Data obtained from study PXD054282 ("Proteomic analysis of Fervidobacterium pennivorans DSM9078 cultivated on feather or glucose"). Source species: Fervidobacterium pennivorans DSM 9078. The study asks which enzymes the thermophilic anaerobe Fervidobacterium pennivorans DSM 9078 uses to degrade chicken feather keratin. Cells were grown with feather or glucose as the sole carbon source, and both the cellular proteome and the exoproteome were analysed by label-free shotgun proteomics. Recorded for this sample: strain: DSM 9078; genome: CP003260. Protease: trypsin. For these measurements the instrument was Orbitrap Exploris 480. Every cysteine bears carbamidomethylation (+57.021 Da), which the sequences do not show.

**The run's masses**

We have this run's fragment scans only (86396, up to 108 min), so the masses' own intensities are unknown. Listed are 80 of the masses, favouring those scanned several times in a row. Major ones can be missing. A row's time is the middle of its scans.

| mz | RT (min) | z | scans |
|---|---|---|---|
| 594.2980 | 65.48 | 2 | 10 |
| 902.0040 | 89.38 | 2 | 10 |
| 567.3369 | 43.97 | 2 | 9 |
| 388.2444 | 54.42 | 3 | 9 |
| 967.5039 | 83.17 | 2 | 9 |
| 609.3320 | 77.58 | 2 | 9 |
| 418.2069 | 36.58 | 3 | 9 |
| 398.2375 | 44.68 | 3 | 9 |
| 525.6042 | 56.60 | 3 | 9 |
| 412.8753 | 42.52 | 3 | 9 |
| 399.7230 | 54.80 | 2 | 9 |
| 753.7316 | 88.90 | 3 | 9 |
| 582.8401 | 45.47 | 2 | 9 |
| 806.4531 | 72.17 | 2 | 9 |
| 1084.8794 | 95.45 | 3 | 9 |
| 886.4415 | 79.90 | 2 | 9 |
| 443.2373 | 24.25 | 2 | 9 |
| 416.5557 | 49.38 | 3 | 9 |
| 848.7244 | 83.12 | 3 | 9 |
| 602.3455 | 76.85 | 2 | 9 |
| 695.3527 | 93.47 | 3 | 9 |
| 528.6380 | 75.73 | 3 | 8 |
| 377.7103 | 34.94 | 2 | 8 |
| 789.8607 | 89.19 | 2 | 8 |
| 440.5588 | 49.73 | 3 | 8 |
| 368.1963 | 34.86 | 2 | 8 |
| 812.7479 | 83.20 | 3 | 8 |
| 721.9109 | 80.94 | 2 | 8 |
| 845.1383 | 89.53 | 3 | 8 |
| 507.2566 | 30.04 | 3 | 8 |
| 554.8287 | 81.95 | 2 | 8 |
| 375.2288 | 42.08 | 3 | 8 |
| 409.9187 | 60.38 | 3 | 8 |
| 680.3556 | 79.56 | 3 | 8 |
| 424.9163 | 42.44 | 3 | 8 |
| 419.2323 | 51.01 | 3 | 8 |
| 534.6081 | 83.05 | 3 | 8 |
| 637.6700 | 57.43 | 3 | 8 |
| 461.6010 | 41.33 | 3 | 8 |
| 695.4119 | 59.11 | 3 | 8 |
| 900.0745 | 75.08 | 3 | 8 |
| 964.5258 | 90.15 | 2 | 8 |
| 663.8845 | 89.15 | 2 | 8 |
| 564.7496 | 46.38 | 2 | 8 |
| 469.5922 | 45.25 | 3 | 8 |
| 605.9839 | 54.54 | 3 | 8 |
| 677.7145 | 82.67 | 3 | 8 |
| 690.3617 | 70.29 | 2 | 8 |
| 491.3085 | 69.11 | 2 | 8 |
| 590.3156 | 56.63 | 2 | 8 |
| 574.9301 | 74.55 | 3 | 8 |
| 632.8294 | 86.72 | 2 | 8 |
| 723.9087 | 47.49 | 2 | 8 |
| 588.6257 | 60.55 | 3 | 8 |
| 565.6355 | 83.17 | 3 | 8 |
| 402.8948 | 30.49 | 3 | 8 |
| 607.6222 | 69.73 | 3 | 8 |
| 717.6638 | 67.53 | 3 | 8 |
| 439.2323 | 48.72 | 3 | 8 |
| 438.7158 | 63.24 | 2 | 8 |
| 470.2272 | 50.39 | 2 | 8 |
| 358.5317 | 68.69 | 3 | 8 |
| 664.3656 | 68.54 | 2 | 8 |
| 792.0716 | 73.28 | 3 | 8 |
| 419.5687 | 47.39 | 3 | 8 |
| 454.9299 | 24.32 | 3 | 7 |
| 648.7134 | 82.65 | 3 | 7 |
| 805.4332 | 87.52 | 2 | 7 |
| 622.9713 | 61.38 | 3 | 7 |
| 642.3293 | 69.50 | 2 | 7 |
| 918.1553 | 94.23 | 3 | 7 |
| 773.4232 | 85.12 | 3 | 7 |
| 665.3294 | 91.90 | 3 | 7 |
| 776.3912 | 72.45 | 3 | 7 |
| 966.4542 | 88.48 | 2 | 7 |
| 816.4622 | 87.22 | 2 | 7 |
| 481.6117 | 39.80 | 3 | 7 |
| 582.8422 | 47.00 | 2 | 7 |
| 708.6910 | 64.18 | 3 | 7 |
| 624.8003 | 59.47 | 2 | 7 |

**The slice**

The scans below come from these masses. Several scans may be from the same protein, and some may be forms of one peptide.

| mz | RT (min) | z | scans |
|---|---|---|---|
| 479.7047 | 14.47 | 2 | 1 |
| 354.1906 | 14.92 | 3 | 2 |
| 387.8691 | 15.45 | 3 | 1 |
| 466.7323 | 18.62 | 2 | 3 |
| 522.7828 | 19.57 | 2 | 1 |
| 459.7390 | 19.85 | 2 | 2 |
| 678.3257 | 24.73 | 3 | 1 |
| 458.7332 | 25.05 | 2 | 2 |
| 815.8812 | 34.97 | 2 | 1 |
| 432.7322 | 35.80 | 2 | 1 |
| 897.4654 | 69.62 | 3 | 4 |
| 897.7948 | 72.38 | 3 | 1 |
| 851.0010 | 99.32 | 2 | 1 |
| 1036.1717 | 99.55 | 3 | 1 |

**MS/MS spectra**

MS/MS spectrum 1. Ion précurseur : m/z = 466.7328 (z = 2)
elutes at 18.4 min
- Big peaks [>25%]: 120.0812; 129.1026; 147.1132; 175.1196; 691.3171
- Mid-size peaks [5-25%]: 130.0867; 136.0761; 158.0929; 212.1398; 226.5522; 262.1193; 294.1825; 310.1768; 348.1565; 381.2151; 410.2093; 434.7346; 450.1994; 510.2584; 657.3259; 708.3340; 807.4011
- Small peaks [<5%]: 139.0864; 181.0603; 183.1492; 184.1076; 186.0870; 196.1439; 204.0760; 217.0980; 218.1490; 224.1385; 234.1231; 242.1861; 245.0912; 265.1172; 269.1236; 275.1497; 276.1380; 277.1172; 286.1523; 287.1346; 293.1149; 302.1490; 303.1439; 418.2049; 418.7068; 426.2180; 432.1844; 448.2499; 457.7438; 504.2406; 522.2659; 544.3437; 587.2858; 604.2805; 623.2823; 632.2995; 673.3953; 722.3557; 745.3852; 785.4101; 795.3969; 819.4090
Ion assignments: 147.11 y1 +K | 310.18 y2 +Y | 381.22 y3 +A | 510.26 y4 +E | 657.33 y5 +F | 276.14 b2 +M[Oxidation]K | 623.28 b5 +FEA | 129.10 y1-18 | 130.09 y1-17 | 212.14 b2-64 | 303.14 b5-18(2+) | 722.36 b6-64 | 434.73 p-64(2+) | 348.16 FEA internal | 120.08 imm. F | 136.08 imm. Y
Candidate: M[Oxidation]KFEAYK
Confidence in the match: high, 99%
Other possibilities: none

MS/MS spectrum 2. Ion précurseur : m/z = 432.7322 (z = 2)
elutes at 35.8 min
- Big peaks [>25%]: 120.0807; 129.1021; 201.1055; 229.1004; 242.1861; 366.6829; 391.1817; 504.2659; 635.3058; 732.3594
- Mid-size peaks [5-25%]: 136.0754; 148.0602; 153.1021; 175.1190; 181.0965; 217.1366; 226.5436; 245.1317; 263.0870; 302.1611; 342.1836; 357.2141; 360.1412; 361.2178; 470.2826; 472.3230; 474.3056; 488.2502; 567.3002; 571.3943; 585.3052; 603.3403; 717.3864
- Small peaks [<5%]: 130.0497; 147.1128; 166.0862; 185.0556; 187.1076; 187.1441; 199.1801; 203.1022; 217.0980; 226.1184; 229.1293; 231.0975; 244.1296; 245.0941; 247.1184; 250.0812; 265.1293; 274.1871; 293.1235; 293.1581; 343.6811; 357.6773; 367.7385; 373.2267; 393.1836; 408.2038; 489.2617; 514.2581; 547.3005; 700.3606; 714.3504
Ion assignments: 175.12 y1 +R | 274.19 y2 +V | 361.22 y3 +S | 474.31 y4 +L | 603.34 y5 +E | 717.39 y6 +N | 700.36 y6-17 | 245.09 b2-17 | 120.08 imm. F
Candidate: FNELSVR
Confidence in the match: fairly high, 90%
Other possibilities: none
Probable co-eluting peptide: MPMLKDE/2 at m/z 432.20, with 148.06 y1 | 229.10 b2 | 263.09 y2 | 360.14 b3 | 391.18 y3 | 504.27 y4 | 635.31 y5 | 732.36 y6

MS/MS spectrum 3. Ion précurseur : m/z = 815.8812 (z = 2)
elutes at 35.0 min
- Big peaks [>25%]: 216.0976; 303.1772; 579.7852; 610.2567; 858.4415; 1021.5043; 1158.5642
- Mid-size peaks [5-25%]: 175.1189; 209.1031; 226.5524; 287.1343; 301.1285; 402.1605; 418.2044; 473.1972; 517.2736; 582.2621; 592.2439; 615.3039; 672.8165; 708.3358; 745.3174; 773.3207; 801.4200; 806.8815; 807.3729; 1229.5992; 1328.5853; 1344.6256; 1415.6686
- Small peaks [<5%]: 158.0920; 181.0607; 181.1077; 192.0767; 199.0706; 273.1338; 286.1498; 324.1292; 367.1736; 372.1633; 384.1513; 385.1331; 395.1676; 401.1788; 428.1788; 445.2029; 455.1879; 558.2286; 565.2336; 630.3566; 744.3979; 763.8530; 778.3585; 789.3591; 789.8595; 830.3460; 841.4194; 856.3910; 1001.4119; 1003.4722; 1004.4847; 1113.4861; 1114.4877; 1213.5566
Ion assignments: 175.12 y1 +R | 303.18 y3 +GA | 418.20 y4 +D | 517.27 y5 +V | 630.36 y6 +L | 744.40 y7 +N | 801.42 y8 +G | 858.44 y9 +G | 1021.50 y10 +Y | 1158.56 y11 +H | 579.79 y11(2+) | 1229.60 y12 +A | 615.30 y12(2+) | 1344.63 y13 +D | 672.82 y13(2+) | 1415.67 y14 +A | 708.34 y14(2+) | 216.10 b2 +SQ | 287.13 b3 +A | 402.16 b4 +D | 473.20 b5 +A | 610.26 b6 +H | 773.32 b7 +Y | 830.35 b8 +G | 1001.41 b10 +GN | 1114.49 b11 +L | 1213.56 b12 +V | 1328.59 b13 +D | 158.09 y1-17 | 286.15 y3-17 | 401.18 y4-17 | 841.42 y9-17 | 1004.48 y10-17 | 763.85 y15-17(2+) | 199.07 b2-17 | 384.15 b4-18 | 385.13 b4-17 | 455.19 b5-18 | 592.24 b6-18 | 445.20 a5 | 582.26 a6 | 806.88 p-18(2+) | 807.37 p-17(2+) | 181.11 AH-28 internal | 209.10 AH internal | 273.13 HY-28 internal | 301.13 HY internal | 324.13 DAH internal | 372.16 AHY internal | 395.17 ADAH internal
Candidate: SQADAHYGGNLVDGAR
Confidence in the match: high, 99%
Other possibilities: none

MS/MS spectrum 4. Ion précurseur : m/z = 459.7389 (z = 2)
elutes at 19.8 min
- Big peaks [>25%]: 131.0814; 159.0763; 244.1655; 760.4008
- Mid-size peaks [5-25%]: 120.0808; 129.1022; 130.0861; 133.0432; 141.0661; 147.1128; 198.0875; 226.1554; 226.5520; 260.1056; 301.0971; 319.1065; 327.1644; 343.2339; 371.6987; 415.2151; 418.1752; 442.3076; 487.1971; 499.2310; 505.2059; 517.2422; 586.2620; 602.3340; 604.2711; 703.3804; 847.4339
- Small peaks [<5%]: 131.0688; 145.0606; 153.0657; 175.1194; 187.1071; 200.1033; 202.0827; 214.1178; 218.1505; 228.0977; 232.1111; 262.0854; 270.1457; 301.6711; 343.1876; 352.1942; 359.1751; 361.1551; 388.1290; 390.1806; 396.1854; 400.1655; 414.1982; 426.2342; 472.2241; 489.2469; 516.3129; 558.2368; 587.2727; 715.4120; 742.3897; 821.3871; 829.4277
Ion assignments: 147.11 y1 +K | 244.17 y2 +P | 343.23 y3 +V | 602.33 y5 +CV | 301.67 y5(2+) | 703.38 y6 +T | 352.19 y6(2+) | 760.40 y7 +G | 847.43 y8 +S | 159.08 b2 +AS | 129.10 y1-18 | 130.09 y1-17 | 226.16 y2-18 | 343.19 y6-18(2+) | 742.39 y7-18 | 371.70 y7-18(2+) | 829.43 y8-18 | 415.22 y8-18(2+) | 141.07 b2-18 | 198.09 b3-18 | 558.24 b6-18 | 131.08 a2 | 145.06 SG internal | 232.11 CV-28 internal | 260.11 CV internal | 262.09 TC internal | 301.10 GTC-18 internal | 319.11 GTC internal | 359.18 CVV internal | 361.16 TCV internal | 418.18 GTCV internal | 133.04 imm. C(cam)
Candidate: ASGTCVVPK
Confidence in the match: high, 99%
Other possibilities: none

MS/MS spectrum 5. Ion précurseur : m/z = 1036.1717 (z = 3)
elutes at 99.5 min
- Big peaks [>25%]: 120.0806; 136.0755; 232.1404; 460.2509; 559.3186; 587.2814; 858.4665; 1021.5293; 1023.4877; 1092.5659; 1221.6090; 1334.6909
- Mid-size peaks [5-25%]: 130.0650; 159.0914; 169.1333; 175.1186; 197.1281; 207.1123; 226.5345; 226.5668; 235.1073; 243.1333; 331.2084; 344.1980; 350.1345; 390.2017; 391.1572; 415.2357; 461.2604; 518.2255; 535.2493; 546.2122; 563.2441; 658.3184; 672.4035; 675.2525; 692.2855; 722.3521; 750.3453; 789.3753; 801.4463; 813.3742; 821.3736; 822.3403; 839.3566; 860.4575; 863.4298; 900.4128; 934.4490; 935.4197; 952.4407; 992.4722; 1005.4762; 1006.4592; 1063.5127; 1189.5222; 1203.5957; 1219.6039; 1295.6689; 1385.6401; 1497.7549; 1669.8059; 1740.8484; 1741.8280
Ion assignments: 175.12 y1 +R | 232.14 y2 +G | 331.21 y3 +V | 460.25 y4 +E | 559.32 y5 +V | 672.40 y6 +I | 801.45 y7 +E | 858.47 y8 +G | 1021.53 y9 +Y | 1092.57 y10 +A | 1221.61 y11 +E | 1334.69 y12 +I | 1497.75 y13 +Y | 1669.81 y15 +GD | 1740.85 y16 +A | 235.11 b2 +AY | 350.13 b3 +D | 563.24 b5 +NV | 692.29 b6 +E | 839.36 b7 +F | 952.44 b8 +L | 1219.60 b11 +APV | 1203.60 y11-18 | 935.42 b8-17 | 1006.46 b9-17 | 207.11 a2 | 535.25 a5 | 169.13 PV-28 internal | 197.13 PV internal | 243.13 IE internal | 344.20 PVF internal | 390.20 EFL internal | 415.24 APVF internal | 587.28 PVFAGD internal | 120.08 imm. F | 136.08 imm. Y
Candidate: AYDNVEFLAPVFAGDYIEAYGEIVEVGR
Confidence in the match: high, 99%
Other possibilities: none
Probable co-eluting peptide: MIDTLFNGLAIEQWSPVSMASPYYNEK/3 at m/z 1035.50, with 813.37 y6 | 900.41 y7 | 1189.52 y10 | 1385.64 y12

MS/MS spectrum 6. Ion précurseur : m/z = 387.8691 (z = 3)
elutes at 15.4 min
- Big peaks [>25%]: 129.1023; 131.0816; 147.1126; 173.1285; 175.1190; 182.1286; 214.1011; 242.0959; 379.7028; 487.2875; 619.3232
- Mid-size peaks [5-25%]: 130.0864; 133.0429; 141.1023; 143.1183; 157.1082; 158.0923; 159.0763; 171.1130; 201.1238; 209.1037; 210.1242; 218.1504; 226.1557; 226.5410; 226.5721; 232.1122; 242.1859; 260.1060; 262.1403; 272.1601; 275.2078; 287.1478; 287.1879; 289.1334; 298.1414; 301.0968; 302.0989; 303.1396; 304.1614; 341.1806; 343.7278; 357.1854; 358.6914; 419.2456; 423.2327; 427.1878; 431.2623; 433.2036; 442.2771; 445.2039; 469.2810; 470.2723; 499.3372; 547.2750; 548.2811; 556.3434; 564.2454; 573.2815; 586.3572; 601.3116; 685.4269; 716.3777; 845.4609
Relative to scan 4, the neutral mass is about 243.12 Da heavier. The peaks in common include scan 4's b2 and y1. Moved by the same mass, divided by the ion's charge: that scan's y2 to 487.29 (y4 here), y3 to 586.36 (y5 here), y5 to 845.46 (y7 here), y5(2+) to 423.23 (y7(2+) here).
Ion assignments: 147.11 y1 +K | 262.14 y2 +D | 487.29 y4 +PK | 586.36 y5 +V | 685.43 y6 +V | 845.46 y7 +C | 423.23 y7(2+) | 159.08 b2 +AS | 129.10 y1-18 | 130.09 y1-17 | 469.28 y4-18 | 131.08 a2 | 133.04 imm. C(cam)
Candidate: ASGTCVVPKDK
Confidence in the match: high, 99%
Other possibilities: none

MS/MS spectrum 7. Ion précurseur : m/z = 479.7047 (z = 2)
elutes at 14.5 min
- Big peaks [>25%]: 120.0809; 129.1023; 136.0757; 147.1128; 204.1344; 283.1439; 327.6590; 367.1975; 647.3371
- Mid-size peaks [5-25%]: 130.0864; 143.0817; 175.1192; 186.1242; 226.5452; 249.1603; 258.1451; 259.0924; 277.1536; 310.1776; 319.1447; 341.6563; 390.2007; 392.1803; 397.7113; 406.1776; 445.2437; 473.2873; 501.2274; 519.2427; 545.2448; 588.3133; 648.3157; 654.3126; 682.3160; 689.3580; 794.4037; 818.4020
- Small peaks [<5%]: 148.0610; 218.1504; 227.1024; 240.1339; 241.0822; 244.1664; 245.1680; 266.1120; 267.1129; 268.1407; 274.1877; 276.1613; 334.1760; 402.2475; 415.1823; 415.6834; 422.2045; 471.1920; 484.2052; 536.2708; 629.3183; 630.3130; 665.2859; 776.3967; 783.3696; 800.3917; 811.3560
Ion assignments: none made
Candidate: unidentified

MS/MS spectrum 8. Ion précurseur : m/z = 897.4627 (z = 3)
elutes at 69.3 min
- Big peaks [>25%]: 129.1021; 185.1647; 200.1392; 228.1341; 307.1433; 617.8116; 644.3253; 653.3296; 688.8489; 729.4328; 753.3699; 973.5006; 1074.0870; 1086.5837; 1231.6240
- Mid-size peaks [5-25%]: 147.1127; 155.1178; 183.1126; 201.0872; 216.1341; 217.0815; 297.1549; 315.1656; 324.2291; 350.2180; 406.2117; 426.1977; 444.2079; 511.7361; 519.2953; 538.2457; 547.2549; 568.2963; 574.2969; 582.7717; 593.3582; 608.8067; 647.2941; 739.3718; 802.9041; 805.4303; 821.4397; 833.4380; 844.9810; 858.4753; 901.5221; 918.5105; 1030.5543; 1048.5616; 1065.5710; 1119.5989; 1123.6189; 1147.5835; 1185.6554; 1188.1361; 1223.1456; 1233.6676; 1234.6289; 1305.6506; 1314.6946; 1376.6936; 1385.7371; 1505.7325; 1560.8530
Ion assignments: 147.11 y1 +K | 307.14 y2 +C | 406.21 y3 +V | 519.30 y4 +L | 729.43 y6 +PI | 858.48 y7 +E | 973.50 y8 +D | 1086.58 y9 +L | 1185.66 y10 +V | 1314.69 y11 +E | 1385.74 y12 +A | 350.22 b3 +VIH | 805.43 b7 | 918.51 b8 +I | 1147.58 b10 +ND | 574.30 b10(2+) | 617.81 b11(2+) +S | 1305.65 b12 +A | 653.33 b12(2+) | 1376.69 b13 +A | 688.85 b13(2+) | 1505.73 b14 +E | 753.37 b14(2+) | 802.90 b15(2+) +V | 129.10 y1-18 | 608.81 b11-18(2+) | 644.33 b12-18(2+) | 185.16 a2 | 200.14 IN-28 internal | 201.09 AE internal | 228.13 IN internal | 324.23 PIL internal
Candidate: VIHSRPDINDSAAEVLDEPILVCK
Confidence in the match: high, 99%
Other possibilities: none

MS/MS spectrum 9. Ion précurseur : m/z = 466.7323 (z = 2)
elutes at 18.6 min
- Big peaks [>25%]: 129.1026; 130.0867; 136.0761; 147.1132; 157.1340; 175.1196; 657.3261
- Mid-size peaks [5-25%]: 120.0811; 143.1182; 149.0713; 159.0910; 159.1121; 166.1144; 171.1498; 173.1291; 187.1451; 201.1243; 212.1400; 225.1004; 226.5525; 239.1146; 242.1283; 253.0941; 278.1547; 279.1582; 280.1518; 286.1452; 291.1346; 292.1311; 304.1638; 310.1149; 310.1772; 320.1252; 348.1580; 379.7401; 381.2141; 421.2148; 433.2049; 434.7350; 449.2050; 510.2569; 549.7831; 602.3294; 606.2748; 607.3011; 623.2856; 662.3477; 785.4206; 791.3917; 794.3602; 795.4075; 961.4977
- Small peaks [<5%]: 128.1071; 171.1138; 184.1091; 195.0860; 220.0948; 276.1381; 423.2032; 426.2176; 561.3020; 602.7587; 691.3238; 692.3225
The same precursor as scan 1 and at about the same time. The peaks in common include that scan's b2, b5, y1, y2, y3, y4 and y5.
Ion assignments: 147.11 y1 +K | 310.18 y2 +Y | 381.21 y3 +A | 510.26 y4 +E | 657.33 y5 +F | 785.42 y6 +K | 276.14 b2 +M[Oxidation]K | 423.20 b3 +F | 623.29 b5 +EA | 129.10 y1-18 | 130.09 y1-17 | 212.14 b2-64 | 434.74 p-64(2+) | 348.16 FEA internal | 120.08 imm. F | 136.08 imm. Y
Candidate: M[Oxidation]KFEAYK
Confidence in the match: high, 99%
Other possibilities: none

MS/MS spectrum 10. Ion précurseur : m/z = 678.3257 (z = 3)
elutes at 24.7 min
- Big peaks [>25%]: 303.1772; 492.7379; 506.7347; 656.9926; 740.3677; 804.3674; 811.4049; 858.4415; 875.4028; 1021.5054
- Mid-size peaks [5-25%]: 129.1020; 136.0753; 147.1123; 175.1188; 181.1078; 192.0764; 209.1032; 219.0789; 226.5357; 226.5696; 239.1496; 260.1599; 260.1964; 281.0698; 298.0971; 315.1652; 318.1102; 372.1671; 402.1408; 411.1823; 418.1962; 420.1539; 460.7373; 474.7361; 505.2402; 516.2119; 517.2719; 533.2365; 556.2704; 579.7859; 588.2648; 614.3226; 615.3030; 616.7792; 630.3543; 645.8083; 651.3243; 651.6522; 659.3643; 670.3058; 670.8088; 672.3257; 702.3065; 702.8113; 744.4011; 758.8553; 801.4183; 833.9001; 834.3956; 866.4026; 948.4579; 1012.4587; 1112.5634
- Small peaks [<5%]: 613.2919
Compared with scan 3, this peptide measures about 402.21 Da heavier. Recurring here: scan 3's y5, y6, y7, y8, y9, y10, y11(2+) and y12(2+). Shifted by that mass: that scan's b4 to 804.37 (b7 here), b5 to 875.40 (b8 here), b6 to 1012.46 (b9 here).
Ion assignments: 175.12 y1 +R | 303.18 y3 +GA | 517.27 y5 +VD | 630.35 y6 +L | 744.40 y7 +N | 801.42 y8 +G | 858.44 y9 +G | 1021.51 y10 +Y | 579.79 y11(2+) +H | 615.30 y12(2+) +A | 804.37 b7 | 875.40 b8 +A | 1012.46 b9 +H | 506.73 b9(2+) | 588.26 b10(2+) +Y | 616.78 b11(2+) +G | 702.31 b13(2+) +GN | 758.86 b14(2+) +L | 239.15 b2-17 | 740.37 b7-64 | 811.40 b8-64 | 948.46 b9-64 | 656.99 p-64(3+) | 672.33 p-18(3+) | 181.11 AH-28 internal | 209.10 AH internal | 372.17 AHY internal | 136.08 imm. Y | 702.81 b13(2+) isotope
Candidate: VRM[Oxidation]SQADAHYGGNLVDGAR
Confidence in the match: high, 99%
Other possibilities: none

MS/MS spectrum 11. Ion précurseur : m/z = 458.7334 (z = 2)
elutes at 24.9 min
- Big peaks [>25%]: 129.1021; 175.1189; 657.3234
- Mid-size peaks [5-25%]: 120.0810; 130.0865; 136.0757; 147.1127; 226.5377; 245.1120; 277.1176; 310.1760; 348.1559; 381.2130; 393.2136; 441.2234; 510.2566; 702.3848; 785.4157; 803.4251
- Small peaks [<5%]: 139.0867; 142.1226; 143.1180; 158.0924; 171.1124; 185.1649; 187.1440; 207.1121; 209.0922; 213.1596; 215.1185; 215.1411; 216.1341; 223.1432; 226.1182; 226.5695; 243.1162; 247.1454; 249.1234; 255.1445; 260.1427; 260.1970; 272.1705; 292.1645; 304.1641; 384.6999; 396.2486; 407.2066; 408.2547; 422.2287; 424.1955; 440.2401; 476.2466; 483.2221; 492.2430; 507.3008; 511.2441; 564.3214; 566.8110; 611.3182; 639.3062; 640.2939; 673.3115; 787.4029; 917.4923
Compared with scan 9, the neutral mass is about 16.00 Da lighter. The peaks in common include scan 9's y1, y2, y3, y4, y5 and y6. Moved by the same mass: scan 9's b2 to 260.14, b3 to 407.21.
Ion assignments: 147.11 y1 +K | 310.18 y2 +Y | 381.21 y3 +A | 510.26 y4 +E | 657.32 y5 +F | 785.42 y6 +K | 393.21 y6(2+) | 260.14 b2 +MK | 407.21 b3 +F | 129.10 y1-18 | 130.09 y1-17 | 292.16 y2-18 | 492.24 y4-18 | 640.29 y5-17 | 384.70 y6-17(2+) | 243.12 b2-17 | 348.16 FEA internal | 476.25 KFEA internal | 120.08 imm. F | 136.08 imm. Y
Candidate: MKFEAYK
Confidence in the match: high, 99%
Other possibilities: none

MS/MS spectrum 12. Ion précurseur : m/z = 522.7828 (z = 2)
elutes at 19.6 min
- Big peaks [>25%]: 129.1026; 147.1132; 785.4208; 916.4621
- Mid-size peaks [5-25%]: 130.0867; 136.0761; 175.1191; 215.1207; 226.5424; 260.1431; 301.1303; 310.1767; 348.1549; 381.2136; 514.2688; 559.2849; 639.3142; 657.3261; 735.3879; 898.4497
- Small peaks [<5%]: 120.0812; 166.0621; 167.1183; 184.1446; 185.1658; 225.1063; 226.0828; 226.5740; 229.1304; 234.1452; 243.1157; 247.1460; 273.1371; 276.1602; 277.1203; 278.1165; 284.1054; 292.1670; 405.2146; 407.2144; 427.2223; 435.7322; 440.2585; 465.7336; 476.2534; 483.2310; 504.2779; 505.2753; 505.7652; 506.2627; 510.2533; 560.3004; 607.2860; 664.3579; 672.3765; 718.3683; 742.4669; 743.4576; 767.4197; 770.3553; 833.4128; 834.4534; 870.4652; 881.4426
Relative to scan 11, the neutral mass is about 128.10 Da heavier. The peaks in common include that scan's y1, y2, y3, y4, y5 and y6.
Ion assignments: 147.11 y1 +K | 310.18 y2 +Y | 381.21 y3 +A | 510.25 y4 +E | 657.33 y5 +F | 785.42 y6 +K | 916.46 y7 +M | 260.14 b2 +KM | 735.39 b6 | 898.45 b7 +Y | 129.10 y1-18 | 130.09 y1-17 | 292.17 y2-18 | 639.31 y5-18 | 243.12 b2-17 | 514.27 p-17(2+) | 277.12 FE internal | 348.15 FEA internal | 405.21 KFE internal | 407.21 MKF internal | 476.25 KFEA internal | 120.08 imm. F | 136.08 imm. Y
Candidate: KMKFEAYK
Confidence in the match: high, 99%
Other possibilities: none

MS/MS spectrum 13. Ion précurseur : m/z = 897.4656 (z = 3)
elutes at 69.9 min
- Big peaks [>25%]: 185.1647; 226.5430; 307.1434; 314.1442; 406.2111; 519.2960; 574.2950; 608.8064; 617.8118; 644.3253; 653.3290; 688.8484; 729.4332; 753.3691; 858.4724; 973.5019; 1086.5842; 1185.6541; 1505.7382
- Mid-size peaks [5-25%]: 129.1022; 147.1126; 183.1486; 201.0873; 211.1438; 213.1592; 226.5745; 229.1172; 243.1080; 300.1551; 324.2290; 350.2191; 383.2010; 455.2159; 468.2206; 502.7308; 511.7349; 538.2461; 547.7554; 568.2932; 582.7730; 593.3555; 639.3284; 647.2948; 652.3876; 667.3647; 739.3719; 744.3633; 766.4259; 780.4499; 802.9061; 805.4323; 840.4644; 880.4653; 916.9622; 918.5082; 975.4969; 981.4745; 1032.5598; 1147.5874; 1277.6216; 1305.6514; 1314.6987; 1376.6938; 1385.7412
Same precursor as scan 8. The peaks in common include that scan's y4, y6, y7, y8, y9, y10, y11 and y12.
Ion assignments: 147.11 y1 +K | 307.14 y2 +C | 406.21 y3 +V | 519.30 y4 +L | 729.43 y6 +PI | 858.47 y7 +E | 973.50 y8 +D | 1086.58 y9 +L | 1185.65 y10 +V | 1314.70 y11 +E | 1385.74 y12 +A | 213.16 b2 +VI | 350.22 b3 +H | 593.36 b5 +SR | 805.43 b7 +PD | 918.51 b8 +I | 1032.56 b9 +N | 1147.59 b10 +D | 574.30 b10(2+) | 617.81 b11(2+) +S | 1305.65 b12 +A | 653.33 b12(2+) | 1376.69 b13 +A | 688.85 b13(2+) | 1505.74 b14 +E | 753.37 b14(2+) | 802.91 b15(2+) +V | 916.96 b17(2+) +LD | 981.47 b18(2+) +E | 129.10 y1-18 | 840.46 y7-18 | 608.81 b11-18(2+) | 644.33 b12-18(2+) | 744.36 b14-18(2+) | 185.16 a2 | 183.15 PI-28 internal | 201.09 AE internal | 211.14 PI internal | 229.12 DI internal | 300.16 AEV internal | 324.23 PIL internal | 455.22 LDEP internal
Candidate: VIHSRPDINDSAAEVLDEPILVCK
Confidence in the match: high, 99%
Other possibilities: none

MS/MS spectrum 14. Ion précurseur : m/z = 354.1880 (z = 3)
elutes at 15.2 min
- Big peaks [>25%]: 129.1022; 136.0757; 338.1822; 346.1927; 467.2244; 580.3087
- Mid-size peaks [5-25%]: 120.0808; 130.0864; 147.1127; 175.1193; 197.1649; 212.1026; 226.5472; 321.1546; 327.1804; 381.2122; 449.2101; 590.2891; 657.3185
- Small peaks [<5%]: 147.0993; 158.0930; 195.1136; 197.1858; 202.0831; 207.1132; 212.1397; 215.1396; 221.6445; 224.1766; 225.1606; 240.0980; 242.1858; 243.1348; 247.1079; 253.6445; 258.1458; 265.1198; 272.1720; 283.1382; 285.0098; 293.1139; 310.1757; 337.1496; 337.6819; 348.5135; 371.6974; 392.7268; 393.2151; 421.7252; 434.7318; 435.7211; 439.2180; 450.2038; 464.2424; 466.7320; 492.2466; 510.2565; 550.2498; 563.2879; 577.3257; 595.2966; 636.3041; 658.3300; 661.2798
Relative to scan 12, the neutral mass is about 15.99 Da heavier. Shared peaks include scan 12's y1, y2, y3, y4 and y5.
Ion assignments: 147.11 y1 +K | 310.18 y2 +Y | 381.21 y3 +A | 510.26 y4 +E | 657.32 y5 +F | 393.22 y6(2+) +K | 466.73 y7(2+) +M[Oxidation] | 129.10 y1-18 | 130.09 y1-17 | 492.25 y4-18 | 434.73 y7-64(2+) | 212.14 b2-64 | 449.21 b7-17(2+) | 348.51 p-17(3+) | 120.08 imm. F | 136.08 imm. Y
Candidate: KM[Oxidation]KFEAYK
Confidence in the match: high, 99%
Other possibilities: none

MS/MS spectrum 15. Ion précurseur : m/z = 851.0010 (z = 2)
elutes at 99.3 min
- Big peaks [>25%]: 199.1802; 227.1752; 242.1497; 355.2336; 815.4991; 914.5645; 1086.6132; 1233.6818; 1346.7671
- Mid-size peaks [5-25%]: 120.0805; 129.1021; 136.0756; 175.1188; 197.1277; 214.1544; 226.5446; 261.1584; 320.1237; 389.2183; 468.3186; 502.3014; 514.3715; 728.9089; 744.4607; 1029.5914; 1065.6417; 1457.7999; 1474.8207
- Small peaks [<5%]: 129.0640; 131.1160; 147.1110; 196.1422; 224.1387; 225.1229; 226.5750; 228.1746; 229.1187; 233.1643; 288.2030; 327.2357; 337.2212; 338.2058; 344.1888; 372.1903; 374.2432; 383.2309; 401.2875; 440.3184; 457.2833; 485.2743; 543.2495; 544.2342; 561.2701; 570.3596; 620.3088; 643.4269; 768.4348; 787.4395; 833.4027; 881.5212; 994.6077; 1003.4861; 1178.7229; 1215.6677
Ion assignments: 175.12 y1 +R | 288.20 y2 +I | 401.29 y3 +L | 514.37 y4 +L | 744.46 y6 +TE | 815.50 y7 +A | 914.56 y8 +V | 1029.59 y9 +D | 1086.61 y10 +G | 1233.68 y11 +F | 1346.77 y12 +L | 1474.82 y13 +Q | 227.18 b2 +IL | 355.23 b3 +Q | 468.32 b4 +L | 787.44 b7 +FGD | 1215.67 y11-18 | 1457.80 y13-17 | 728.91 y13-18(2+) | 337.22 b3-18 | 338.21 b3-17 | 199.18 a2 | 327.24 a3 | 214.15 LQ-28 internal | 233.16 LF-28 internal | 242.15 LQ internal | 261.16 LF internal | 320.12 FGD internal | 389.22 QLF internal | 502.30 LQLF internal | 120.08 imm. F
Candidate: ILQLFGDVATELLIR
Confidence in the match: high, 99%
Other possibilities: none

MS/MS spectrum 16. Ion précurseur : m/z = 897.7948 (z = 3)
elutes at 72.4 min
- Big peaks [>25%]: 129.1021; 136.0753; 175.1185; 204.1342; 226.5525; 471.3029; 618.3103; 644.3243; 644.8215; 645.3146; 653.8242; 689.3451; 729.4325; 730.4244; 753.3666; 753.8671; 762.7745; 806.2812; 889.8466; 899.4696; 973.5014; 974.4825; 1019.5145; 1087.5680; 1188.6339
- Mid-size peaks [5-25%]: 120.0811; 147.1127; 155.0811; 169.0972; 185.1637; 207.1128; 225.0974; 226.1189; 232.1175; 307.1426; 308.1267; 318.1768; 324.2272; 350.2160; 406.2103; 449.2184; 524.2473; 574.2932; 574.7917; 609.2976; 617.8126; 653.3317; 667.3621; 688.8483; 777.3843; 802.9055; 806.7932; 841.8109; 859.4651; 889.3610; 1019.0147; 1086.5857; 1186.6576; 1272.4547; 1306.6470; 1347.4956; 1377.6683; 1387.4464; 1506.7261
Ion assignments: none made
Candidate: unidentified

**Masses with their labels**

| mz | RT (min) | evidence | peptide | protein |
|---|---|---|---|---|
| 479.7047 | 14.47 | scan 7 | unknown | - |
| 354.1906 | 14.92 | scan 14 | KM[Oxidation]KFEAYK | Acyl-CoA hydrolase (H9UAY3) |
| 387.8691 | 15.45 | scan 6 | ASGTCVVPKDK | Acyl-CoA hydrolase (H9UAY3) |
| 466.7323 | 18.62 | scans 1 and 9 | M[Oxidation]KFEAYK | Acyl-CoA hydrolase (H9UAY3) |
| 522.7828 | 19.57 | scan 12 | KMKFEAYK | Acyl-CoA hydrolase (H9UAY3) |
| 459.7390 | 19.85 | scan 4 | ASGTCVVPK | Acyl-CoA hydrolase (H9UAY3) |
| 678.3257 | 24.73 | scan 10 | VRM[Oxidation]SQADAHYGGNLVDGAR | Acyl-CoA hydrolase (H9UAY3) |
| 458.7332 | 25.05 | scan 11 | MKFEAYK | Acyl-CoA hydrolase (H9UAY3) |
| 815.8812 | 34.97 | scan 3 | SQADAHYGGNLVDGAR | Acyl-CoA hydrolase (H9UAY3) |
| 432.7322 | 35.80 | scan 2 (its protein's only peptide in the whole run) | FNELSVR | Membrane protein involved in the export of O-antigen and teichoic acid (H9UCG8) (rests on one peptide) |
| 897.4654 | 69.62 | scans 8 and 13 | VIHSRPDINDSAAEVLDEPILVCK | Acyl-CoA hydrolase (H9UAY3) |
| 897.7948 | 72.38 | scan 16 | unknown | - |
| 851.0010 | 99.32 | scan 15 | ILQLFGDVATELLIR | Acyl-CoA hydrolase (H9UAY3) |
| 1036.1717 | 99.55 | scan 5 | AYDNVEFLAPVFAGDYIEAYGEIVEVGR | Acyl-CoA hydrolase (H9UAY3) |

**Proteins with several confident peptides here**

- Scans 1, 3, 4, 5, 6, 8, 9, 10, 11, 12, 13, 14 and 15: 9 peptides of Acyl-CoA hydrolase (Ferpe_0538, H9UAY3). These scans cover residues 16-49, 59-86 and 90-132 of its 139 residues.